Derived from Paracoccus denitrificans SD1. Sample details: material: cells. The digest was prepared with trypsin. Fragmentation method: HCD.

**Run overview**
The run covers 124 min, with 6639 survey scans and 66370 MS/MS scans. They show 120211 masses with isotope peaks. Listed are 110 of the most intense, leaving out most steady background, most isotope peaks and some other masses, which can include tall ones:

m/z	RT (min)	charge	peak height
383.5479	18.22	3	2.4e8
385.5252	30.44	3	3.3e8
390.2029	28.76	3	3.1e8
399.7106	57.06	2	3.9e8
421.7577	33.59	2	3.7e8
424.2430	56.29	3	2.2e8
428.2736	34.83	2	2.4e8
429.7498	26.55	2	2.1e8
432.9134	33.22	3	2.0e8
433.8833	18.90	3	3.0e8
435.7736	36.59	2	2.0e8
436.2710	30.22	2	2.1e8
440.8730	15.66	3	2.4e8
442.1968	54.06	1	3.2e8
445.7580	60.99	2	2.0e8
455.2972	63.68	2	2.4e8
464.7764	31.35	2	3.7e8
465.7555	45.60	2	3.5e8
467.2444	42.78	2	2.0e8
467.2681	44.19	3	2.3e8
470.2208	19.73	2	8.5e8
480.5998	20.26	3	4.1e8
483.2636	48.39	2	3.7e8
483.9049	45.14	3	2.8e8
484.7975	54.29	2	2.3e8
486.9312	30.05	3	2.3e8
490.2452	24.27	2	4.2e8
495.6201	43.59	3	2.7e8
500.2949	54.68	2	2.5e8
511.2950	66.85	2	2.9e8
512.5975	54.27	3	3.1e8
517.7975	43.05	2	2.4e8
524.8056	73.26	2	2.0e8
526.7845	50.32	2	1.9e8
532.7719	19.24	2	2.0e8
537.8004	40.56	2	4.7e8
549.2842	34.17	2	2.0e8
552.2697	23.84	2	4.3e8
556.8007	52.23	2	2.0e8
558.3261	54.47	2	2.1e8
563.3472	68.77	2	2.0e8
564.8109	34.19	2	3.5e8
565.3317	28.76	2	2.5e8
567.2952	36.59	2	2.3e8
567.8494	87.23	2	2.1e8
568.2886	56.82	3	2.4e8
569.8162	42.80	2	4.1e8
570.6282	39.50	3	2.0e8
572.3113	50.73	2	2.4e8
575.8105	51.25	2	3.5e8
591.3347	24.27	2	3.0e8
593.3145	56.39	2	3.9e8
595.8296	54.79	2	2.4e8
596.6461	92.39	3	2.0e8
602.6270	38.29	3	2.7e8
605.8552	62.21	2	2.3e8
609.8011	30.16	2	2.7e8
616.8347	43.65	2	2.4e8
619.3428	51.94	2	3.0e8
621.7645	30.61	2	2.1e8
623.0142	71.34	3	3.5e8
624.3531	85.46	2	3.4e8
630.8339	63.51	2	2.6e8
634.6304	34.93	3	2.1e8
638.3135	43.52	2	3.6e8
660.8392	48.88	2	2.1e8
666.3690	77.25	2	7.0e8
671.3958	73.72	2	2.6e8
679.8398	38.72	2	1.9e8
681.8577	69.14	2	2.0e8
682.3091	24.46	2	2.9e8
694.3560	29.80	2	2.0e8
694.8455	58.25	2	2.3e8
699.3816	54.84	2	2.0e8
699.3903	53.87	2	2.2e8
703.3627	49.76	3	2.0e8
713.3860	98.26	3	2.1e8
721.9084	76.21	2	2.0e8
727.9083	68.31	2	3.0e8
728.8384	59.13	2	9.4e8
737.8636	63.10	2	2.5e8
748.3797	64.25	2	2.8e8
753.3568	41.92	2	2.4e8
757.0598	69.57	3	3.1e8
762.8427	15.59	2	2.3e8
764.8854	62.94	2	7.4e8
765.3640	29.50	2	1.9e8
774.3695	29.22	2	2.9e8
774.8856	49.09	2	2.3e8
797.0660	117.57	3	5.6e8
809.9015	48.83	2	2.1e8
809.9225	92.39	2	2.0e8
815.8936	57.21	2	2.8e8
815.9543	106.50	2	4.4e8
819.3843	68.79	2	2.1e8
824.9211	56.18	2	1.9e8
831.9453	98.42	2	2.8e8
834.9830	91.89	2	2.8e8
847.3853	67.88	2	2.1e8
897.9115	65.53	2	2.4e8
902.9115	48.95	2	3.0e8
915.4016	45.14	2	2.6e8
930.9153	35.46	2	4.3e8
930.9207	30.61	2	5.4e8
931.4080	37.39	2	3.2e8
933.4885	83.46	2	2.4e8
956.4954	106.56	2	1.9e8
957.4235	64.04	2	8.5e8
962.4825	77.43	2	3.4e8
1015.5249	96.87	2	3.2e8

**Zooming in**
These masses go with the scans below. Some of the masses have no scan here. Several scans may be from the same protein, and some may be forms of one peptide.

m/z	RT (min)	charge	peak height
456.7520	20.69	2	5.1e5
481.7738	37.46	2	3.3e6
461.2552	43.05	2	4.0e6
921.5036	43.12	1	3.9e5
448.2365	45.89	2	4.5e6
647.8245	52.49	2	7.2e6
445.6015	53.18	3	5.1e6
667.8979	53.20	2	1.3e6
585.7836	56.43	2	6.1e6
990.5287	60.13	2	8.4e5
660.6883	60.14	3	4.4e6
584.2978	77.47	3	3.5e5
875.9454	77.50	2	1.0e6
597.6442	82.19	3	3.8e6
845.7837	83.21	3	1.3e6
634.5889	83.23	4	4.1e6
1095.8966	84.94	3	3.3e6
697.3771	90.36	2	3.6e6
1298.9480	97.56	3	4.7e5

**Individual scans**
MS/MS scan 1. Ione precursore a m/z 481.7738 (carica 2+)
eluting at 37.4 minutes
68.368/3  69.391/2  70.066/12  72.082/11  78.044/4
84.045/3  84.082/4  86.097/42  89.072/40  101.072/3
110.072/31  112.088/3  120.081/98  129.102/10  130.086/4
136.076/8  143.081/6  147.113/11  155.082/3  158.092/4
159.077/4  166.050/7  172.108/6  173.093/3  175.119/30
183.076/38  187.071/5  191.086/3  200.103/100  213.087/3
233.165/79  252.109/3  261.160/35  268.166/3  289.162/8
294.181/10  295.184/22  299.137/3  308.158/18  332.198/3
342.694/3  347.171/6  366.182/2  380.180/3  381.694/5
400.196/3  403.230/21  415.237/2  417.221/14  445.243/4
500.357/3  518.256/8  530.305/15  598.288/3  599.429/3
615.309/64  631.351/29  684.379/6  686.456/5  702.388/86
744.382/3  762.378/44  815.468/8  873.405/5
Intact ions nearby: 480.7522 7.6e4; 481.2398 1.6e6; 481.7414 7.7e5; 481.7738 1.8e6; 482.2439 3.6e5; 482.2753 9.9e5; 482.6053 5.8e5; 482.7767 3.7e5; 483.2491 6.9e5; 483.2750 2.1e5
Peak assignments:
y1+ +R: 175.119
y3+ +GG: 289.162
y4+ +Q: 417.221
y5+ +L: 530.305
y6+ +T: 631.351
y7+ +A: 702.388
y8+ +L: 815.468
b2+ +FL: 261.160
b3+ +A: 332.198
y1-NH3+: 158.092
y4-NH3+: 400.196
y7-H2O+: 684.379
y7-H2O++: 342.694
b4-H2O+: 415.237
a2+: 233.165
internal-AT-H2O: 155.082
internal-AT: 173.093
imm. Q-NH3: 84.045
imm. L/I: 86.097
imm. Q: 101.072
imm. R-NH3: 112.088
imm. F: 120.081
Candidates, best first:
1. FLATLQGGR (very high, 99%)
Protein: AMP nucleosidase (amn, A1AZ24)

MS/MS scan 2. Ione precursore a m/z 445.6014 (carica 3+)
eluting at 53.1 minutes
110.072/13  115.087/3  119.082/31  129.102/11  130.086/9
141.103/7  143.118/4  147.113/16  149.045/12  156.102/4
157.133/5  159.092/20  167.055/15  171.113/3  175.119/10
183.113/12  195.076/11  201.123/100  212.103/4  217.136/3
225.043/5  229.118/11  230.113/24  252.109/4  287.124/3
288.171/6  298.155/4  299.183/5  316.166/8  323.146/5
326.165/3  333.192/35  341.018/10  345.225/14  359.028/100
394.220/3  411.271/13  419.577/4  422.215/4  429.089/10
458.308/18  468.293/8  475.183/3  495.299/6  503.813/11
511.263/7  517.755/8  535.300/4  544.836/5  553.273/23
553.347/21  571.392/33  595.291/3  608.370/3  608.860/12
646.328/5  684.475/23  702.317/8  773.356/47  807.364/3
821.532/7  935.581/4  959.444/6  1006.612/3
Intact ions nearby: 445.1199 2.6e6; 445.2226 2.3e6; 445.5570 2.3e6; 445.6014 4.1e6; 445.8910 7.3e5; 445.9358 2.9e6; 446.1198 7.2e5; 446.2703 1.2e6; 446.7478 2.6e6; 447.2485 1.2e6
Peak assignments:
y1+ +R: 175.119
y3+ +GI: 345.225
y4+ +I: 458.308
y5+ +L: 571.392
y6+ +L: 684.475
y7+ +H: 821.532
y7++: 411.271
y8+ +N: 935.581
y8++: 468.293
y9+ +A: 1006.612
y9++: 503.813
y10++ +V: 553.347
b2+ +TQ: 230.113
b6++: 326.165
y9-NH3++: 495.299
y10-NH3++: 544.836
y11-NH3++: 608.860
b2-H2O+: 212.103
internal-ANH: 323.146
internal-VANH: 422.215
imm. H: 110.072
Candidates, best first:
1. TQVANHLLIGIR (very high, 99%)
Protein: AMP nucleosidase (amn, A1AZ24)

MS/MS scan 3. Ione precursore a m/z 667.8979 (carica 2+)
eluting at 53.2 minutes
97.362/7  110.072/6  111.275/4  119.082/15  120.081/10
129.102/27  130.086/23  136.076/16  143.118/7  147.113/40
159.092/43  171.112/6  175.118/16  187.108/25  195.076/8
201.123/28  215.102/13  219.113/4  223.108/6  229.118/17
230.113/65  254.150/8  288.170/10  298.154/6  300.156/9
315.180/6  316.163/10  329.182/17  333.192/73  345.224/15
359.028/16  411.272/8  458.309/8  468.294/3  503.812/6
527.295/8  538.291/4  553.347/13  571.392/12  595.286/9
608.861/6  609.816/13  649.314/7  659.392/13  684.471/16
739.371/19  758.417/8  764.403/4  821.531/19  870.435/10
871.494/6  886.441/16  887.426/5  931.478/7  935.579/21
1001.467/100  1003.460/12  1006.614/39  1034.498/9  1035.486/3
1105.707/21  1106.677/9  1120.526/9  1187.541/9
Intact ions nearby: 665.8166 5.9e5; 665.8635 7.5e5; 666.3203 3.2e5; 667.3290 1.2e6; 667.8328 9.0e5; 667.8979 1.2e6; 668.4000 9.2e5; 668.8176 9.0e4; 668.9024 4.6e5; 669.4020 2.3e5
Same neutral mass as scan 2, at another charge and at about the same time. Shared peaks include scan 2's y6+, y7+, y7++, y8+, y8++, y9+, y9++ and y10++.
Peak assignments:
y1+ +R: 175.118
y3+ +GI: 345.224
y4+ +I: 458.309
y5+ +L: 571.392
y6+ +L: 684.471
y7+ +H: 821.531
y7++: 411.272
y8+ +N: 935.579
y8++: 468.294
y9+ +A: 1006.614
y9++: 503.812
y10++ +V: 553.347
b2+ +TQ: 230.113
b3+ +V: 329.182
b7+: 764.403
y11-NH3++: 608.861
p-NH3++: 659.392
imm. H: 110.072
Candidates, best first:
1. TQVANHLLIGIR (very high, 99%)
Protein: AMP nucleosidase (amn, A1AZ24)
Likely interfering peptide: DLAARPDFDWK/2 at m/z 667.33, with y1+ 147.113, b2+ 229.118, b3+ 300.156, y2+ 333.192, b5+ 527.295, y4+ 595.286, b7+ 739.371, b8+ 886.441, b9+ 1001.467, b10+ 1187.541

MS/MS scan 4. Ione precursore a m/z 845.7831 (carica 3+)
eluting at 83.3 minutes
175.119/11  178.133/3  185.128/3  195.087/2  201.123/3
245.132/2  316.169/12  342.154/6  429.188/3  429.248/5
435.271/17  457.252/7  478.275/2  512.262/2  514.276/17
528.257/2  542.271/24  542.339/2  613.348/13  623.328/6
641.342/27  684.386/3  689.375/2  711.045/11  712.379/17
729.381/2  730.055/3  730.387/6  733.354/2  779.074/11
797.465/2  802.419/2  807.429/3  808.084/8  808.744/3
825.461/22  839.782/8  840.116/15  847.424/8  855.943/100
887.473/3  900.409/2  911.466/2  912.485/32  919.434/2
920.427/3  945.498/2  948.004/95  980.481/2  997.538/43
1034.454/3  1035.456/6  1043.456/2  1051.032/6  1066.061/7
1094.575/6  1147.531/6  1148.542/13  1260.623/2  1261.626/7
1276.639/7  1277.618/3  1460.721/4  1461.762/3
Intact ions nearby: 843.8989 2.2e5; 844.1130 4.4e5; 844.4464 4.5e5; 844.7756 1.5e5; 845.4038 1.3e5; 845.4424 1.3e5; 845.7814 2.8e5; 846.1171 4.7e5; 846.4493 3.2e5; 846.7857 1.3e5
Peak assignments:
y1+ +R: 175.119
y3+ +LF: 435.271
y15++: 855.943
y16++ +L: 912.485
y17++ +A: 948.004
y18++ +V: 997.538
y19++ +H: 1066.061
y20++ +G: 1094.575
y20+++: 730.055
y21+++ +F: 779.074
y22+++ +S: 808.084
b2+ +LS: 201.123
b5+ +FGH: 542.271
b6+ +V: 641.342
b7+ +A: 712.379
b8+ +L: 825.461
b20++: 1051.032
y7-NH3+: 887.473
y15-NH3++: 847.424
b6-H2O+: 623.328
a5+: 514.276
a6+: 613.348
a7+: 684.386
a8+: 797.465
p-H2O+++: 839.782
internal-AL: 185.128
internal-GH: 195.087
internal-FGH: 342.154
internal-SFGH: 429.188
y20+++ isotope: 730.387
p-H2O+++ isotope: 840.116
Candidates, best first:
1. LSFGHVALPGTYSTSITRPDLFR (high, 90%)
Protein: AMP nucleosidase (amn, A1AZ24)

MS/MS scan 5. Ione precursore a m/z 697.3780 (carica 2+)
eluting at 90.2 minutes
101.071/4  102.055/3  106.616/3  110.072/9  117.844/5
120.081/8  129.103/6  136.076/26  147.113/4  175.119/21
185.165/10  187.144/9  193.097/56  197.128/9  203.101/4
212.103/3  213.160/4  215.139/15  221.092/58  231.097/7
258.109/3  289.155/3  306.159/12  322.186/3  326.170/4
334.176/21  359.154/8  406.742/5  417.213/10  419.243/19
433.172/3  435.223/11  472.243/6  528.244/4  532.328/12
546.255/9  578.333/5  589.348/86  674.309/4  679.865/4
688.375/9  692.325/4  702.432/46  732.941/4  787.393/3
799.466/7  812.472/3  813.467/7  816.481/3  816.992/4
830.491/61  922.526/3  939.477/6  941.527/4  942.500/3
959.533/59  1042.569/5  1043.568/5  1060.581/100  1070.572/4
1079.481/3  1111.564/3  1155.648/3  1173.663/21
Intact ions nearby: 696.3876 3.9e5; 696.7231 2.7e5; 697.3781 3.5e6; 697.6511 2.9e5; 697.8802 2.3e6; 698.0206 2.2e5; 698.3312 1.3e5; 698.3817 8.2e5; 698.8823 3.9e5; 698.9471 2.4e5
Peak assignments:
y1+ +R: 175.119
y2+ +M: 306.159
y3+ +L: 419.243
y4+ +L: 532.328
y5+ +G: 589.348
y6+ +I: 702.432
y7+ +Q: 830.491
y8+ +E: 959.533
y9+ +T: 1060.581
y10+ +L: 1173.663
b2+ +GY: 221.092
b3+ +L: 334.176
b4+ +T: 435.223
b6+ +EQ: 692.325
y7-NH3+: 813.467
y8-H2O+: 941.527
y8-NH3+: 942.500
y9-H2O+: 1042.569
y10-H2O+: 1155.648
y10-H2O++: 578.333
b4-H2O+: 417.213
b5-H2O+: 546.255
b6-H2O+: 674.309
b7-H2O+: 787.393
a2+: 193.097
p-H2O++: 688.375
internal-LT-CO: 187.144
internal-LT-H2O: 197.128
internal-TE-CO: 203.101
internal-LT: 215.139
internal-TE: 231.097
internal-EQ: 258.109
internal-TEQ: 359.154
internal-LTEQ: 472.243
imm. Q: 101.071
imm. E: 102.055
imm. Y: 136.076
y9-H2O+ isotope: 1043.568
Candidates, best first:
1. GYLTEQIGLLMR (very high, 99%)
Protein: AMP nucleosidase (amn, A1AZ24)

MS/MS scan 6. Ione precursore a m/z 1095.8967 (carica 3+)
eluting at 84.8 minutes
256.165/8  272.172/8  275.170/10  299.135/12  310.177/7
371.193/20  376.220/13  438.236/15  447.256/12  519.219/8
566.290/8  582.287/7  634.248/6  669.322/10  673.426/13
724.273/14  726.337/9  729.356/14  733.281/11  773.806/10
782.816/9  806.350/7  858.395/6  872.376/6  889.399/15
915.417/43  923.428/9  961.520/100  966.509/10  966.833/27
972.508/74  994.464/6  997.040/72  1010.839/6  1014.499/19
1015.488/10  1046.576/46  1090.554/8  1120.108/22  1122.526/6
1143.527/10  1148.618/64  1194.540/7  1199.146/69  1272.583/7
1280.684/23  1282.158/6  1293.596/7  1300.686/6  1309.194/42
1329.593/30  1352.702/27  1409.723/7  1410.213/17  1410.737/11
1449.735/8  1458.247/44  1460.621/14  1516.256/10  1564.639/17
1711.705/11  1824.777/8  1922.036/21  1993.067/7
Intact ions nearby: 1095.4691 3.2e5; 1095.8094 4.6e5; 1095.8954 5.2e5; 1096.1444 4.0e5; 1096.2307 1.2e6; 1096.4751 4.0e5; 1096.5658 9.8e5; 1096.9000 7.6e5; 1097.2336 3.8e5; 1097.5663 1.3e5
Peak assignments:
y3+ +GAK: 275.170
y4+ +T: 376.220
y5+ +A: 447.256
y7+ +II: 673.426
y18+: 1922.036
y18++: 961.520
y19+ +A: 1993.067
y19++: 997.040
y20++ +V: 1046.576
y21++ +F: 1120.108
y22++ +G: 1148.618
y23++ +T: 1199.146
y24++ +Y: 1280.684
y25++ +G: 1309.194
y26++ +S: 1352.702
y27++ +N: 1409.723
y28++ +P: 1458.247
y29+++ +D: 1010.839
b3+ +ALA: 256.165
b4+ +D: 371.193
b6+ +PN: 582.287
b7+ +S: 669.322
b8+ +G: 726.337
b9+ +Y: 889.399
b12+ +TGF: 1194.540
b13+ +V: 1293.596
y25-NH3++: 1300.686
y28-NH3++: 1449.735
b9-NH3+: 872.376
internal-PNS: 299.135
internal-PNSGY: 519.219
y27++ isotope: 1410.213
Candidates, best first:
1. ALADPNSGYTGFVAPGNQILERPEDIIATGAK (very high, 99%)
Protein: AMP nucleosidase (amn, A1AZ24)

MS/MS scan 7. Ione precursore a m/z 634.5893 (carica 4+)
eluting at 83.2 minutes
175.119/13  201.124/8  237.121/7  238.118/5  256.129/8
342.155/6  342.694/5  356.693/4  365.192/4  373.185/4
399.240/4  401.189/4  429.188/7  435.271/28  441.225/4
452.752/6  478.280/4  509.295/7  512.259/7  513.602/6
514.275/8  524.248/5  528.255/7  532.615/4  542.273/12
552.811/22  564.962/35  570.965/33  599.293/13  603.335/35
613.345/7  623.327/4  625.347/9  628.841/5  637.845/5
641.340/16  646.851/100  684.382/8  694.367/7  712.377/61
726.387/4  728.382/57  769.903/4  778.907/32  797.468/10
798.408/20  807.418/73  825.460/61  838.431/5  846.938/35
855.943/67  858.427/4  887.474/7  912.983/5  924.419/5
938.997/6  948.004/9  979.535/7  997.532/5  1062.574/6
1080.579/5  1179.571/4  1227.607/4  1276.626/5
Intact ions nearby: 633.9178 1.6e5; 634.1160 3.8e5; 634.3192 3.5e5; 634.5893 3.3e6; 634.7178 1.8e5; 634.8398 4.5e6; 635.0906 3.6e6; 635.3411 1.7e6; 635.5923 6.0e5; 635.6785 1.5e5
Same neutral mass as scan 4, in a different charge state and at about the same time. The peaks in common include that scan's b6+, b7+, b8+, y1+, y3+, y15++, y17++ and y18++.
Peak assignments:
y1+ +R: 175.119
y3+ +LF: 435.271
y7++: 452.752
y8++ +I: 509.295
y9++ +S: 552.811
y10++ +T: 603.335
y11++ +S: 646.851
y12++ +Y: 728.382
y13++ +T: 778.907
y14++ +G: 807.418
y15++ +P: 855.943
y15+++: 570.965
y17++ +AL: 948.004
y18++ +V: 997.532
b2+ +LS: 201.124
b5+ +FGH: 542.273
b6+ +V: 641.340
b7+ +A: 712.377
b7++: 356.693
b8+ +L: 825.460
b10+ +PG: 979.535
b11+ +T: 1080.579
y7-NH3+: 887.474
y11-H2O++: 637.845
y13-H2O++: 769.903
y14-H2O++: 798.408
y15-H2O++: 846.938
y17-H2O++: 938.997
b6-H2O+: 623.327
b7-H2O+: 694.367
b11-H2O+: 1062.574
a5+: 514.275
a6+: 613.345
a7+: 684.382
a8+: 797.468
internal-PGT-H2O: 238.118
internal-PGT: 256.129
internal-FGH: 342.155
internal-GHVA: 365.192
internal-SFGH: 429.188
internal-FGHV: 441.225
Candidates, best first:
1. LSFGHVALPGTYSTSITRPDLFR (very high, 99%)
Protein: AMP nucleosidase (amn, A1AZ24)

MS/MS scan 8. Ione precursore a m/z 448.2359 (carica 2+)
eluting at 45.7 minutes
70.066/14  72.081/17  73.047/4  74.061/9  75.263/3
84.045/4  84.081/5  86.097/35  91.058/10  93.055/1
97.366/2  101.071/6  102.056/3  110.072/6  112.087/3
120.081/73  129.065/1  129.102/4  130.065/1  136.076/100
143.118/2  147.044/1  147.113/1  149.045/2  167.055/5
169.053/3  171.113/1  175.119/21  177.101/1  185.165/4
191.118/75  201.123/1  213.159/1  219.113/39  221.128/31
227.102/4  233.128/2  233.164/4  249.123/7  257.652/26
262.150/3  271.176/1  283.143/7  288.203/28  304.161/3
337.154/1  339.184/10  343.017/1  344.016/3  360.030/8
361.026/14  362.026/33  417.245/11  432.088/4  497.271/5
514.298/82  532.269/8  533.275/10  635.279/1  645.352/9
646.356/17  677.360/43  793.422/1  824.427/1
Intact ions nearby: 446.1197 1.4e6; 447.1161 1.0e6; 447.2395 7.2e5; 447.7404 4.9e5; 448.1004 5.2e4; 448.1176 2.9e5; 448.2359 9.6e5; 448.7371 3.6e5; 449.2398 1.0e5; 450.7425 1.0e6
Peak assignments:
y1+ +R: 175.119
y2+ +L: 288.203
y3+ +E: 417.245
y4+ +P: 514.298
y4++: 257.652
y5+ +Y: 677.360
y5++: 339.184
y6+ +F: 824.427
b2+ +AF: 219.113
y2-NH3+: 271.176
y4-NH3+: 497.271
a2+: 191.118
internal-PE: 227.102
imm. P: 70.066
imm. E-H2O: 84.045
imm. L/I: 86.097
imm. E: 102.056
imm. R-NH3: 112.087
imm. F: 120.081
imm. Y: 136.076
Candidates, best first:
1. AFYPELR (very high, 99%)
Protein: AMP nucleosidase (amn, A1AZ24)

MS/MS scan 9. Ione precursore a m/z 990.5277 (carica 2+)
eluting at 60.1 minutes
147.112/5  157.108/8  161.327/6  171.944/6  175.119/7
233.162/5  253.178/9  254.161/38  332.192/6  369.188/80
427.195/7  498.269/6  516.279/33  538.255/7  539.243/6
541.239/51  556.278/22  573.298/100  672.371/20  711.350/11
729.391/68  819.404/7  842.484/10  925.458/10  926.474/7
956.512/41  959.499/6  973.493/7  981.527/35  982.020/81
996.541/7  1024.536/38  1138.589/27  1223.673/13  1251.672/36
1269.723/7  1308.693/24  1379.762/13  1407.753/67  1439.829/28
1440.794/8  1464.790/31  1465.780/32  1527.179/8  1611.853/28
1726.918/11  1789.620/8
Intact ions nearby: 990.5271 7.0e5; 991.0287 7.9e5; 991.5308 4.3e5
Peak assignments:
y1+ +K: 147.112
y3+ +NA: 332.192
y5+ +PS: 516.279
y6+ +G: 573.298
y7+ +V: 672.371
y8+ +G: 729.391
y9+ +I: 842.484
y10+ +N: 956.512
y13+ +TLV: 1269.723
y15+ +GI: 1439.829
y17+ +GD: 1611.853
y18+ +D: 1726.918
b2+ +RP: 254.161
b3+ +D: 369.188
b5+ +GD: 541.239
b7+ +GI: 711.350
b9+ +TL: 925.458
b10+ +V: 1024.536
b11+ +N: 1138.589
b12+ +I: 1251.672
b13+ +G: 1308.693
b14+ +V: 1407.753
b15+ +G: 1464.790
y5-H2O+: 498.269
y6-NH3+: 556.278
a12+: 1223.673
a14+: 1379.762
p-H2O++: 981.527
p-NH3++: 982.020
Candidates, best first:
1. RPDGDGITLVNIGVGPSNAK (very high, 99%)
Protein: AMP nucleosidase (amn, A1AZ24)

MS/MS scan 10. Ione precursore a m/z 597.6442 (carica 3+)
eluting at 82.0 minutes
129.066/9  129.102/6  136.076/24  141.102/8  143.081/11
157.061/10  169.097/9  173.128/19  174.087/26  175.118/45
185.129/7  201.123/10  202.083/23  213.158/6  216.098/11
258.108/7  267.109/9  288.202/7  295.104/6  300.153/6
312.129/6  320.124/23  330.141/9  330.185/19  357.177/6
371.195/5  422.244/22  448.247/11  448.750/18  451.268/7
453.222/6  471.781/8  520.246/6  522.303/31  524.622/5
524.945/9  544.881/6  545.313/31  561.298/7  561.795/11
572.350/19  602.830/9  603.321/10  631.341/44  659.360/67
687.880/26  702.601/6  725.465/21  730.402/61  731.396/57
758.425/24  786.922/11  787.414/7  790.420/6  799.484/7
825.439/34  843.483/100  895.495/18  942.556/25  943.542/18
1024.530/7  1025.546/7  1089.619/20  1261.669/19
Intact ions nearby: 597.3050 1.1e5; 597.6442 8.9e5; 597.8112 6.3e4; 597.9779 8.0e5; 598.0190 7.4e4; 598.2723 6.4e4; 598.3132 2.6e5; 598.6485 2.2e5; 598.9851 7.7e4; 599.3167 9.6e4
Peak assignments:
y1+ +R: 175.118
y2+ +L: 288.202
y3+ +Y: 451.268
y4+ +A: 522.303
y5+ +H: 659.360
y5++: 330.185
y6+ +A: 730.402
y7+ +L: 843.483
y7++: 422.244
y8+ +V: 942.556
y8++: 471.781
y9+ +F: 1089.619
y9++: 545.313
y10++ +D: 602.830
y11+ +G: 1261.669
y11++: 631.341
y12++ +L: 687.880
y13++ +S: 731.396
b2+ +NS: 202.083
b3+ +Q: 330.141
y14-NH3++: 786.922
b3-H2O+: 312.129
a2+: 174.087
internal-SL-CO: 173.128
internal-LA: 185.129
internal-SL: 201.123
internal-VL: 213.158
internal-SQ: 216.098
internal-GDF: 320.124
imm. Y: 136.076
Candidates, best first:
1. NSQSLGDFVLAHAYLR (very high, 99%)
Protein: AMP nucleosidase (amn, A1AZ24)

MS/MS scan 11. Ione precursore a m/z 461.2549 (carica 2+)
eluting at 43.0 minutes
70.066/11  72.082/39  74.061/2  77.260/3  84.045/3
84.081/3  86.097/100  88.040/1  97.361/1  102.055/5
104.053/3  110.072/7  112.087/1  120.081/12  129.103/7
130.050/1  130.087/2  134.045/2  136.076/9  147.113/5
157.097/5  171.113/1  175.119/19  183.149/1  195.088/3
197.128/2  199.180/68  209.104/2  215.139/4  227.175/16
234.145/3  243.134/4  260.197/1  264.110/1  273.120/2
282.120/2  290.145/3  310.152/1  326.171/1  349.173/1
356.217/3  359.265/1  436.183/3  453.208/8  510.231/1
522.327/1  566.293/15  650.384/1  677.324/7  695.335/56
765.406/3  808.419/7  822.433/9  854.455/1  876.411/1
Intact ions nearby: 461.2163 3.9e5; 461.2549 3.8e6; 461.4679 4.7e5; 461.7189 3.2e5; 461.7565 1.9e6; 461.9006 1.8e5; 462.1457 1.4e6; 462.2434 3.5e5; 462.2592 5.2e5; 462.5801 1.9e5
Peak assignments:
y1+ +R: 175.119
y2+ +D: 290.145
y3+ +Y: 453.208
y4+ +L: 566.293
y5+ +E: 695.335
y6+ +I: 808.419
b2+ +LI: 227.175
b3+ +E: 356.217
y2-NH3+: 273.120
y3-NH3+: 436.183
y5-H2O+: 677.324
a2+: 199.180
internal-IE-CO: 215.139
internal-IE: 243.134
imm. E-H2O: 84.045
imm. L/I: 86.097
imm. D: 88.040
imm. E: 102.055
imm. R-NH3: 112.087
imm. Y: 136.076
Candidates, best first:
1. LIELYDR (very high, 99%)
Protein: AMP nucleosidase (amn, A1AZ24)
Likely interfering peptide: GHSVEFTAHPLDAMDSK/4 at m/z 461.22, with y1+ 147.113, b2+ 195.088, y2+ 234.145, b3+ 282.120, y3+ 349.173, b5+ 510.231, y8+ 876.411

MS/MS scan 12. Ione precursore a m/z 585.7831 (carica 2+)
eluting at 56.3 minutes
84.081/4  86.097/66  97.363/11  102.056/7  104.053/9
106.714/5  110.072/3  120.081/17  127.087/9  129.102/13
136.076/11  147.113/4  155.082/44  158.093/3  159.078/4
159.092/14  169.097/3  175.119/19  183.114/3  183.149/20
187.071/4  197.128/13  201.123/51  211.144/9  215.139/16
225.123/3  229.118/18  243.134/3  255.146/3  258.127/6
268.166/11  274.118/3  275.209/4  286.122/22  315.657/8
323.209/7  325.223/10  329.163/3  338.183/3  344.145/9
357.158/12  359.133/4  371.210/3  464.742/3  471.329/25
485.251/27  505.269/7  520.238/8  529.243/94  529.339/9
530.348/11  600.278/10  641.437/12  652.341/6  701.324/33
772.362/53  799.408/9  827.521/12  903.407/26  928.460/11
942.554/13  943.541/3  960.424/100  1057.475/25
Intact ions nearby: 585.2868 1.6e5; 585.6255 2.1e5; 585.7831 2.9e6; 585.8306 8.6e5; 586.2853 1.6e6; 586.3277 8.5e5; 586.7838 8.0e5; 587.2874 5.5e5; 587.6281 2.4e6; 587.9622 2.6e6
Peak assignments:
y1+ +R: 175.119
y2+ +Y: 338.183
y3+ +F: 485.251
y4+ +D: 600.278
y5+ +T: 701.324
y6+ +A: 772.362
y7+ +M: 903.407
y8+ +G: 960.424
y9+ +P: 1057.475
y9++: 529.243
b2+ +LP: 211.144
b3+ +G: 268.166
y1-NH3+: 158.093
y9-H2O++: 520.238
a2+: 183.149
internal-PG-CO: 127.087
internal-PG: 155.082
internal-PGM: 286.122
internal-PGMA: 357.158
imm. L/I: 86.097
imm. M: 104.053
imm. F: 120.081
imm. Y: 136.076
Candidates, best first:
1. LPGMATDFYR (very high, 99%)
Protein: AMP nucleosidase (amn, A1AZ24)

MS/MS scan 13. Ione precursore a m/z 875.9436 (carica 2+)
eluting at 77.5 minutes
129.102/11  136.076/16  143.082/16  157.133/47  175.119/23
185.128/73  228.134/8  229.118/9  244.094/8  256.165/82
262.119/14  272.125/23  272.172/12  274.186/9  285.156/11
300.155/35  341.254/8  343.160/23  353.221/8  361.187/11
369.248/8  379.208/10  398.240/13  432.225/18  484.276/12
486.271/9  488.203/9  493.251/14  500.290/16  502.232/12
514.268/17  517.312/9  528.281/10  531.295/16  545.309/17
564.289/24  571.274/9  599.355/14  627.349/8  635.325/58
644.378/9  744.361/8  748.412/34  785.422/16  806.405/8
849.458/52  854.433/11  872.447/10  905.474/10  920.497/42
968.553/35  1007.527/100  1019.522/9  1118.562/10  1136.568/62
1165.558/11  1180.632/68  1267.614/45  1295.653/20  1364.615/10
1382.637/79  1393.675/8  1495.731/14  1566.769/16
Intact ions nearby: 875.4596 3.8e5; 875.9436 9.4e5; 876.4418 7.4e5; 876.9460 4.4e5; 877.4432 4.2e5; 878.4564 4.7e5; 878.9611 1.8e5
Peak assignments:
y1+ +R: 175.119
y3+ +GF: 379.208
y4+ +N: 493.251
y5+ +A: 564.289
y6+ +A: 635.325
y7+ +I: 748.412
y8+ +T: 849.458
y9+ +A: 920.497
y10+ +S: 1007.527
y11+ +E: 1136.568
y12+ +M: 1267.614
y13+ +D: 1382.637
y14+ +L: 1495.731
y15+ +A: 1566.769
b2+ +AI: 185.128
b3+ +A: 256.165
b4+ +L: 369.248
b5+ +D: 484.276
b7+ +ME: 744.361
y11-H2O+: 1118.562
y13-H2O+: 1364.615
a2+: 157.133
a4+: 341.254
internal-AA: 143.082
internal-LD: 229.118
internal-ALD: 300.155
Candidates, best first:
1. AIALDMESATIAANGFR (very high, 99%)
Protein: AMP nucleosidase (amn, A1AZ24)

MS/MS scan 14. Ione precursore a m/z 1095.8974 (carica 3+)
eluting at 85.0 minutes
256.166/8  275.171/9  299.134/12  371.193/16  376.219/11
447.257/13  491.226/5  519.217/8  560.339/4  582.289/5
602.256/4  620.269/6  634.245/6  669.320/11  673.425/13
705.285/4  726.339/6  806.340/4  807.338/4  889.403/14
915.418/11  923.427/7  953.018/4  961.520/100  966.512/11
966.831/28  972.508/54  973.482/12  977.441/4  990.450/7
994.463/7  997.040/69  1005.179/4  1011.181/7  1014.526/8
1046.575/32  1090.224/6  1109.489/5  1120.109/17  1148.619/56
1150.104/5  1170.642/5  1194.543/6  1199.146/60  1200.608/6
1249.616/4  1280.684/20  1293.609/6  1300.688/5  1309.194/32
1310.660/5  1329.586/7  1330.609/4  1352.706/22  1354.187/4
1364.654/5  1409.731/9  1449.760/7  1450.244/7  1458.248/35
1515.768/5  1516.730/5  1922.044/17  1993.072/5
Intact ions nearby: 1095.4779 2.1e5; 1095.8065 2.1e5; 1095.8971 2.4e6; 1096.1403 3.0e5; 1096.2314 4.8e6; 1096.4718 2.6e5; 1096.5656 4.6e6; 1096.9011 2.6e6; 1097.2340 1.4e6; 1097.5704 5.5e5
Same precursor as scan 6 and at about the same time. Recurring here: scan 6's y21++, y22++, y23++, y24++, y25++, y26++, y27++ and y28++.
Peak assignments:
y3+ +GAK: 275.171
y4+ +T: 376.219
y5+ +A: 447.257
y6+ +I: 560.339
y7+ +I: 673.425
y11+: 1170.642
y18+: 1922.044
y18++: 961.520
y19+ +A: 1993.072
y19++: 997.040
y20++ +V: 1046.575
y21++ +F: 1120.109
y22++ +G: 1148.619
y23++ +T: 1199.146
y24++ +Y: 1280.684
y25++ +G: 1309.194
y26++ +S: 1352.706
y27++ +N: 1409.731
y28++ +P: 1458.248
y29++ +D: 1515.768
b3+ +ALA: 256.166
b4+ +D: 371.193
b6+ +PN: 582.289
b7+ +S: 669.320
b8+ +G: 726.339
b9+ +Y: 889.403
b10+ +T: 990.450
b12+ +GF: 1194.543
b13+ +V: 1293.609
b14+ +A: 1364.654
b24++: 1249.616
y18-NH3++: 953.018
p-NH3+++: 1090.224
internal-PNS: 299.134
internal-PNSGY: 519.217
internal-PNSGYT: 620.269
Candidates, best first:
1. ALADPNSGYTGFVAPGNQILERPEDIIATGAK (very high, 99%)
Protein: AMP nucleosidase (amn, A1AZ24)

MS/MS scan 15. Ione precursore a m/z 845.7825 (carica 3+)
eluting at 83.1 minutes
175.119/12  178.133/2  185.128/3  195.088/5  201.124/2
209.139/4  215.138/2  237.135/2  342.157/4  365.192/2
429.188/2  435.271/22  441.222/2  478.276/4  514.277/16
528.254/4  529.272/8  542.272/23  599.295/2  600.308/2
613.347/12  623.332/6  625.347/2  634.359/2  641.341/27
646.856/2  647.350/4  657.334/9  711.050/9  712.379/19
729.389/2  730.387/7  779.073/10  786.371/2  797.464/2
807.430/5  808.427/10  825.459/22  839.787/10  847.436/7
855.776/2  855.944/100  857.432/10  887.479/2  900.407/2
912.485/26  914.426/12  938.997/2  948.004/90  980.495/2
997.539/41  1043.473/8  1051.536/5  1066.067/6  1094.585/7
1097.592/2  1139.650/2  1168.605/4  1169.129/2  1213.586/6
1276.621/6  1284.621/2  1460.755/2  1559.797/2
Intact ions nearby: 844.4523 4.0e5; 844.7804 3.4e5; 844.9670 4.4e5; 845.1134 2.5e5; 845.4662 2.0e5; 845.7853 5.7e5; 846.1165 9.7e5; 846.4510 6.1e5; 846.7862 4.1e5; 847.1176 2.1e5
The same precursor as scan 4 and at about the same time. Shared peaks include that scan's y3+, y15++, y16++, y17++, y18++, y19++, y20++ and y21+++.
Peak assignments:
y1+ +R: 175.119
y3+ +LF: 435.271
y5+ +PD: 647.350
y11++: 646.856
y15++: 855.944
y16++ +L: 912.485
y17++ +A: 948.004
y18++ +V: 997.539
y19++ +H: 1066.067
y20++ +G: 1094.585
y21+++ +F: 779.073
b2+ +LS: 201.124
b5+ +FGH: 542.272
b6+ +V: 641.341
b7+ +A: 712.379
b8+ +L: 825.459
y7-NH3+: 887.479
y15-NH3++: 847.436
y17-H2O++: 938.997
b6-H2O+: 623.332
a5+: 514.277
a6+: 613.347
a8+: 797.464
p-H2O+++: 839.787
internal-AL: 185.128
internal-GH: 195.088
internal-HV-CO: 209.139
internal-IT: 215.138
internal-HV: 237.135
internal-FGH: 342.157
internal-GHVA: 365.192
internal-SFGH: 429.188
internal-FGHV: 441.222
Candidates, best first:
1. LSFGHVALPGTYSTSITRPDLFR (very high, 99%)
Protein: AMP nucleosidase (amn, A1AZ24)

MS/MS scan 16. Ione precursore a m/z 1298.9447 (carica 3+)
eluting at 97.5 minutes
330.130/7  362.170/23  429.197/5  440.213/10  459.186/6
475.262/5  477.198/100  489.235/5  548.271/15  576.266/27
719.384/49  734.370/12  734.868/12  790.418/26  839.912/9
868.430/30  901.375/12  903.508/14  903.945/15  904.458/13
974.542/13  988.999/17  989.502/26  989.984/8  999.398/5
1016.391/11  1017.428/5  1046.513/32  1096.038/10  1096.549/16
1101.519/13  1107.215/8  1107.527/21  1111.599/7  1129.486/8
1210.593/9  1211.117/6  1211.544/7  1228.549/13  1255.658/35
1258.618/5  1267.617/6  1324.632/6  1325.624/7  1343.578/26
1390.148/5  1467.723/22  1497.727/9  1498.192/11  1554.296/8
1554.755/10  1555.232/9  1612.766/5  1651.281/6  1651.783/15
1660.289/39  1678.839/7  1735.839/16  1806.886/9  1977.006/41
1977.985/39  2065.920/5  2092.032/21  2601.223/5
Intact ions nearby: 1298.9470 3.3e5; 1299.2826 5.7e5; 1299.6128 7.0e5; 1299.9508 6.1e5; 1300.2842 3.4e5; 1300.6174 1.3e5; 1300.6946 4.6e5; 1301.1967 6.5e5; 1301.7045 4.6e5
Peak assignments:
y4+: 475.262
y6+ +PF: 719.384
y7+ +A: 790.418
y8+ +L: 903.508
y9+ +A: 974.542
y10+ +H: 1111.599
y12+ +GS: 1255.658
y14+ +PD: 1467.723
y14++: 734.370
y16+ +PN: 1678.839
y16++: 839.912
y17+ +G: 1735.839
y17++: 868.430
y18+ +A: 1806.886
y18++: 903.945
y20+ +GI: 1977.006
y20++: 988.999
b3+ +DVF: 362.170
b4+ +D: 477.198
b5+ +V: 576.266
y25-NH3++: 1258.618
y32-NH3++: 1651.281
b4-H2O+: 459.186
a5+: 548.271
internal-PDLN: 440.213
y14++ isotope: 734.868
y20++ isotope: 989.502
y32-NH3++ isotope: 1651.783
Candidates, best first:
1. DVFDVPDLNTMNDDIVNGIAGPNPDGSHALAPFTAQR with an M+1 precursor (high, 90%)

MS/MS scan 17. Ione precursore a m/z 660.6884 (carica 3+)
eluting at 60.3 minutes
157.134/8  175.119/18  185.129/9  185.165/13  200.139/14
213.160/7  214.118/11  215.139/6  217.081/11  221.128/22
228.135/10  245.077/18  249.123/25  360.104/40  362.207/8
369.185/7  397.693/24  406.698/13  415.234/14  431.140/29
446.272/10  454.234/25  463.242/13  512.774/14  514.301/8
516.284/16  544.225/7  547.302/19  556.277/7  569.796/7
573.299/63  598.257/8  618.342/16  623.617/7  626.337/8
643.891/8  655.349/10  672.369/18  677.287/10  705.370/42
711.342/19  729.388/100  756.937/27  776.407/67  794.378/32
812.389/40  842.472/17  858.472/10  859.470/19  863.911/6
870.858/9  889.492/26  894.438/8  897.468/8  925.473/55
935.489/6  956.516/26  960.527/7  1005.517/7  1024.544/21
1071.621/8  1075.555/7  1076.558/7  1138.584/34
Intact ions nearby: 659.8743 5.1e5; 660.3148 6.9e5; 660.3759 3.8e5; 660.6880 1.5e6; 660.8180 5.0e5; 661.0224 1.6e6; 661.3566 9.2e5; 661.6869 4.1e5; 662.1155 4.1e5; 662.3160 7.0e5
Same neutral mass as scan 9, in a different charge state and at about the same time. Shared peaks include that scan's b9+, b10+, b11+, y6+, y7+, y8+, y9+ and y10+.
Peak assignments:
y6+: 573.299
y7+ +V: 672.369
y8+ +G: 729.388
y9+ +I: 842.472
y10+ +N: 956.516
b3+ +RPD: 369.185
b6+ +GDG: 598.257
b7+ +I: 711.342
b8+ +T: 812.389
b8++: 406.698
b9+ +L: 925.473
b9++: 463.242
b10+ +V: 1024.544
b10++: 512.774
b11+ +N: 1138.584
b11++: 569.796
b12++ +I: 626.337
y2-H2O+: 200.139
y6-NH3+: 556.277
b8-H2O+: 794.378
b8-H2O++: 397.693
b9-H2O++: 454.234
internal-LV-CO: 185.165
internal-LV: 213.160
internal-VN: 214.118
internal-IT: 215.139
internal-NI: 228.135
Candidates, best first:
1. RPDGDGITLVNIGVGPSNAK (very high, 99%)
Protein: AMP nucleosidase (amn, A1AZ24)

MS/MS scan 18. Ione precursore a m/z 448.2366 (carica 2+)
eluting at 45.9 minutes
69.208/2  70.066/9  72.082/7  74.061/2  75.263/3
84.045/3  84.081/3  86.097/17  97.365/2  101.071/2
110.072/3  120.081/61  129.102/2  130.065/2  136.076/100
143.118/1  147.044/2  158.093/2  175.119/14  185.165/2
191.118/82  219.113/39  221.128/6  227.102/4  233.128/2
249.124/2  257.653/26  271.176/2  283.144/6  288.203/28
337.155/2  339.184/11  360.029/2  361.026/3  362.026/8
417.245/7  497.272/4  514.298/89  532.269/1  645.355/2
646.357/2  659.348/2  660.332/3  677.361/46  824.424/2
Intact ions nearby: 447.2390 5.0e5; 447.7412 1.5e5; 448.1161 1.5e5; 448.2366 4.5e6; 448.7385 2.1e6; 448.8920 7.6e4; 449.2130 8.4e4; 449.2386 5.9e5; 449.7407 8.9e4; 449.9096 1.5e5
The same precursor as scan 8 and at about the same time. Shared peaks include scan 8's y1+, y2+, y3+, y4+, y4++, y5+, y5++ and y6+.
Peak assignments:
y1+ +R: 175.119
y2+ +L: 288.203
y3+ +E: 417.245
y4+ +P: 514.298
y4++: 257.653
y5+ +Y: 677.361
y5++: 339.184
y6+ +F: 824.424
b2+ +AF: 219.113
y1-NH3+: 158.093
y2-NH3+: 271.176
y4-NH3+: 497.272
y5-H2O+: 659.348
y5-NH3+: 660.332
a2+: 191.118
internal-PE: 227.102
imm. P: 70.066
imm. E-H2O: 84.045
imm. L/I: 86.097
imm. F: 120.081
imm. Y: 136.076
Candidates, best first:
1. AFYPELR (very high, 99%)
Protein: AMP nucleosidase (amn, A1AZ24)

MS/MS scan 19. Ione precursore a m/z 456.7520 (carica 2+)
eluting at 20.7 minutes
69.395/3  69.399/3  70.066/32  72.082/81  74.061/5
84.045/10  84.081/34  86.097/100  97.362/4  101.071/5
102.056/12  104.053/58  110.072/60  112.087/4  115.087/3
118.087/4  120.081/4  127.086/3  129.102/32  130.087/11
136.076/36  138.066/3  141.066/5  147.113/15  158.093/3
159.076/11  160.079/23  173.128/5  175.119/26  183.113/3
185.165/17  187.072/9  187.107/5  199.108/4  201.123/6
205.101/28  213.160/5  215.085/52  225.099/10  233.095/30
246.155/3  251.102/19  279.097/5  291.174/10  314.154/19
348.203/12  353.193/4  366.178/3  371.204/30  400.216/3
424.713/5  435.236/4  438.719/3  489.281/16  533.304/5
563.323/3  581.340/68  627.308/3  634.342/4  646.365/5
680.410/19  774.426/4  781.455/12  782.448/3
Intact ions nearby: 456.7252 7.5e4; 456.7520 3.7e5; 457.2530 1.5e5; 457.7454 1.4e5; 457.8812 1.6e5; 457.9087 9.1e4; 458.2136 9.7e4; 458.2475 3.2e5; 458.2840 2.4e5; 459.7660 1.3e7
Peak assignments:
y1+ +K: 147.113
y3+ +HS: 371.204
y5+ +PI: 581.340
y5++: 291.174
y6+ +V: 680.410
y7+ +T: 781.455
b2+ +MT: 233.095
y1-H2O+: 129.102
y1-NH3+: 130.087
y3-H2O+: 353.193
b2-H2O+: 215.085
b3-H2O+: 314.154
a2+: 205.101
internal-TV-CO: 173.128
internal-TV-H2O: 183.113
internal-TV: 201.123
internal-HS: 225.099
internal-PIH: 348.203
internal-PIHS: 435.236
imm. P: 70.066
imm. V: 72.082
imm. T: 74.061
imm. K-NH3: 84.081
imm. L/I: 86.097
imm. M: 104.053
imm. H: 110.072
Candidates, best first:
1. MTVPIHSK (very high, 99%)
Protein: AMP nucleosidase (amn, A1AZ24)

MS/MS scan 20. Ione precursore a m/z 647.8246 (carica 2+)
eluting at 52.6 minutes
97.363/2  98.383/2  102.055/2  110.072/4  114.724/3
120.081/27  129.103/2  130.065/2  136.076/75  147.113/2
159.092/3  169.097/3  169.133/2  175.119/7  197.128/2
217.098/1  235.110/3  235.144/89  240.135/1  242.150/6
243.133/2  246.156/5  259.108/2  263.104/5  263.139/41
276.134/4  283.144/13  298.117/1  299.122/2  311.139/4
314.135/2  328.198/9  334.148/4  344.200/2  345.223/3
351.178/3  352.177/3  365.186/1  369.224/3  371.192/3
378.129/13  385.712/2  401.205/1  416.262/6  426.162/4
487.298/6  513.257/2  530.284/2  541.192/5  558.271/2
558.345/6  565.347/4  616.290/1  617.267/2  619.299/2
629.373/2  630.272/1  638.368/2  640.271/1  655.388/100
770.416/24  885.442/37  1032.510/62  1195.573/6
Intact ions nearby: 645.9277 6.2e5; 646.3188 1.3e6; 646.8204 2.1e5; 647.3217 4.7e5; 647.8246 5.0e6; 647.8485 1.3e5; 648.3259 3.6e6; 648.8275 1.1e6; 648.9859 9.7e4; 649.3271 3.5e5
Peak assignments:
y1+ +R: 175.119
y2+ +A: 246.156
y3+ +V: 345.223
y4+ +A: 416.262
y5+ +A: 487.298
y7+ +PA: 655.388
y7++: 328.198
y8+ +D: 770.416
y8++: 385.712
y9+ +D: 885.442
y10+ +F: 1032.510
y11+ +Y: 1195.573
b2+ +VY: 263.139
y7-NH3+: 638.368
a2+: 235.144
internal-PA: 169.097
internal-PAA: 240.135
internal-AAV: 242.150
internal-FD: 263.104
internal-YF-CO: 283.144
internal-YF: 311.139
internal-FDD: 378.129
internal-YFDD: 541.192
imm. F: 120.081
imm. Y: 136.076
Candidates, best first:
1. VYFDDPAAAVAR (very high, 99%)
Protein: AMP nucleosidase (amn, A1AZ24)

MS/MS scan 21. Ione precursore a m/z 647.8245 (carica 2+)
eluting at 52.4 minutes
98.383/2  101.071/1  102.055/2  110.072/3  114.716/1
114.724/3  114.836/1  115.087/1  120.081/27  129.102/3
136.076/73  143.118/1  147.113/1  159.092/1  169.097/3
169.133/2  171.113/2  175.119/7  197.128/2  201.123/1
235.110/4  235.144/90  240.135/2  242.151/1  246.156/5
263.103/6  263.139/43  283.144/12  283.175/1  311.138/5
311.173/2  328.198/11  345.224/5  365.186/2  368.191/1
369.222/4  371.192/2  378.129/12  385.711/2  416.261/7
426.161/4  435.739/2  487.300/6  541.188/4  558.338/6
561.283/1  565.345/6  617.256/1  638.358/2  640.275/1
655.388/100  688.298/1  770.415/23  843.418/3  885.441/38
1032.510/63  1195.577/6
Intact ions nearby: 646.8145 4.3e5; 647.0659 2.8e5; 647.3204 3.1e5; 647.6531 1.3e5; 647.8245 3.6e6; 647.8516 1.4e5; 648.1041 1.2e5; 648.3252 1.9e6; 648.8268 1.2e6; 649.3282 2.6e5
Same precursor as scan 20 and at about the same time. Shared peaks include scan 20's y5+, y7+, y7++, y8+, y8++, y9+, y10+ and y11+.
Peak assignments:
y1+ +R: 175.119
y2+ +A: 246.156
y3+ +V: 345.224
y4+ +A: 416.261
y5+ +A: 487.300
y6+ +A: 558.338
y7+ +P: 655.388
y7++: 328.198
y8+ +D: 770.415
y8++: 385.711
y9+ +D: 885.441
y10+ +F: 1032.510
y11+ +Y: 1195.577
b2+ +VY: 263.139
y7-NH3+: 638.358
a2+: 235.144
internal-AV-CO: 143.118
internal-PA: 169.097
internal-AV: 171.113
internal-PAA: 240.135
internal-AAV: 242.151
internal-FD: 263.103
internal-YF-CO: 283.144
internal-YF: 311.138
internal-PAAA: 311.173
internal-FDD: 378.129
imm. F: 120.081
imm. Y: 136.076
Candidates, best first:
1. VYFDDPAAAVAR (very high, 99%)
Protein: AMP nucleosidase (amn, A1AZ24)

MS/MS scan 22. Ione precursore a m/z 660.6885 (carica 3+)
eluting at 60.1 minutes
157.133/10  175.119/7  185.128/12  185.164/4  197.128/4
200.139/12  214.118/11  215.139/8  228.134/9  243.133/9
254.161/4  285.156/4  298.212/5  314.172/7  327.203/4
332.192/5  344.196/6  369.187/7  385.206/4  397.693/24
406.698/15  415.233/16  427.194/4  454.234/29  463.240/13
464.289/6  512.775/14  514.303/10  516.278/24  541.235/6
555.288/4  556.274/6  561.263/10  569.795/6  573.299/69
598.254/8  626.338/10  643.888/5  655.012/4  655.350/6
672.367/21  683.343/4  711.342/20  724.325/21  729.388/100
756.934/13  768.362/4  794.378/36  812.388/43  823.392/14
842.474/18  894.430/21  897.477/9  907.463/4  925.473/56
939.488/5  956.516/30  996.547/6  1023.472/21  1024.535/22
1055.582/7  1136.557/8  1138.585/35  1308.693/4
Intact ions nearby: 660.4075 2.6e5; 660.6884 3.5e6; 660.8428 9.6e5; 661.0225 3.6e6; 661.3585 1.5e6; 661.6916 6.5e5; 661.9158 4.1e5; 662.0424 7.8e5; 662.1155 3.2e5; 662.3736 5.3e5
The same precursor as scan 17 and at about the same time. The peaks in common include scan 17's b11+, b11++, b12++, y6+, y7+, y8+, y9+ and y10+.
Peak assignments:
y3+ +NAK: 332.192
y5+ +PS: 516.278
y6+ +G: 573.299
y7+ +V: 672.367
y8+ +G: 729.388
y9+ +I: 842.474
y10+ +N: 956.516
y11+ +V: 1055.582
b2+ +RP: 254.161
b3+ +D: 369.187
b5+ +GD: 541.235
b6+ +G: 598.254
b7+ +I: 711.342
b8+ +T: 812.388
b8++: 406.698
b9+ +L: 925.473
b9++: 463.240
b10+ +V: 1024.535
b10++: 512.775
b11+ +N: 1138.585
b11++: 569.795
b12++ +I: 626.338
b13+ +G: 1308.693
y2-H2O+: 200.139
y6-H2O+: 555.288
y6-NH3+: 556.274
y10-NH3+: 939.488
b8-H2O+: 794.378
b8-H2O++: 397.693
b9-H2O+: 907.463
b9-H2O++: 454.234
a7+: 683.343
a9+: 897.477
a10+: 996.547
p-NH3+++: 655.012
internal-IT-H2O: 197.128
internal-VN: 214.118
internal-IT: 215.139
internal-NI: 228.134
internal-NIG: 285.156
internal-LVN: 327.203
p-NH3+++ isotope: 655.350
Candidates, best first:
1. RPDGDGITLVNIGVGPSNAK (very high, 99%)
Protein: AMP nucleosidase (amn, A1AZ24)

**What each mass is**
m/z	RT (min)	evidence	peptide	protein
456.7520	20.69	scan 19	MTVPIHSK	amn
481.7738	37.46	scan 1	FLATLQGGR	amn
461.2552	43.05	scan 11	LIELYDR	amn
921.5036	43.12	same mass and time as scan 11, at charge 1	LIELYDR	amn
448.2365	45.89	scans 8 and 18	AFYPELR	amn
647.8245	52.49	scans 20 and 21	VYFDDPAAAVAR	amn
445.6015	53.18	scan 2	TQVANHLLIGIR	amn
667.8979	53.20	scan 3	TQVANHLLIGIR	amn
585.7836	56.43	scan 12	LPGMATDFYR	amn
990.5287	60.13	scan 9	RPDGDGITLVNIGVGPSNAK	amn
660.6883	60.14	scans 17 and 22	RPDGDGITLVNIGVGPSNAK	amn
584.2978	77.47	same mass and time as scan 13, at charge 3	AIALDMESATIAANGFR	amn
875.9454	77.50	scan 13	AIALDMESATIAANGFR	amn
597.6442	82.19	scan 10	NSQSLGDFVLAHAYLR	amn
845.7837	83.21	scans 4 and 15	LSFGHVALPGTYSTSITRPDLFR	amn
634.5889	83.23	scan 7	LSFGHVALPGTYSTSITRPDLFR	amn
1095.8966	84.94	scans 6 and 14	ALADPNSGYTGFVAPGNQILERPEDIIATGAK	amn
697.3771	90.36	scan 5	GYLTEQIGLLMR	amn
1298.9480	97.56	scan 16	DVFDVPDLNTMNDDIVNGIAGPNPDGSHALAPFTAQR with an M+1 precursor	-

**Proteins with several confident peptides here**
- Scans 1, 2, 3, 4, 5, 6, 7, 8, 9, 10, 11, 12, 13, 14, 15, 17, 18, 19, 20, 21 and 22: 13 peptides of AMP nucleosidase (amn, A1AZ24). These scans cover residues 19-37, 46-54, 61-75, 80-114, 233-264, 275-294, 319-334, 408-424 and 446-467 of its 494 residues.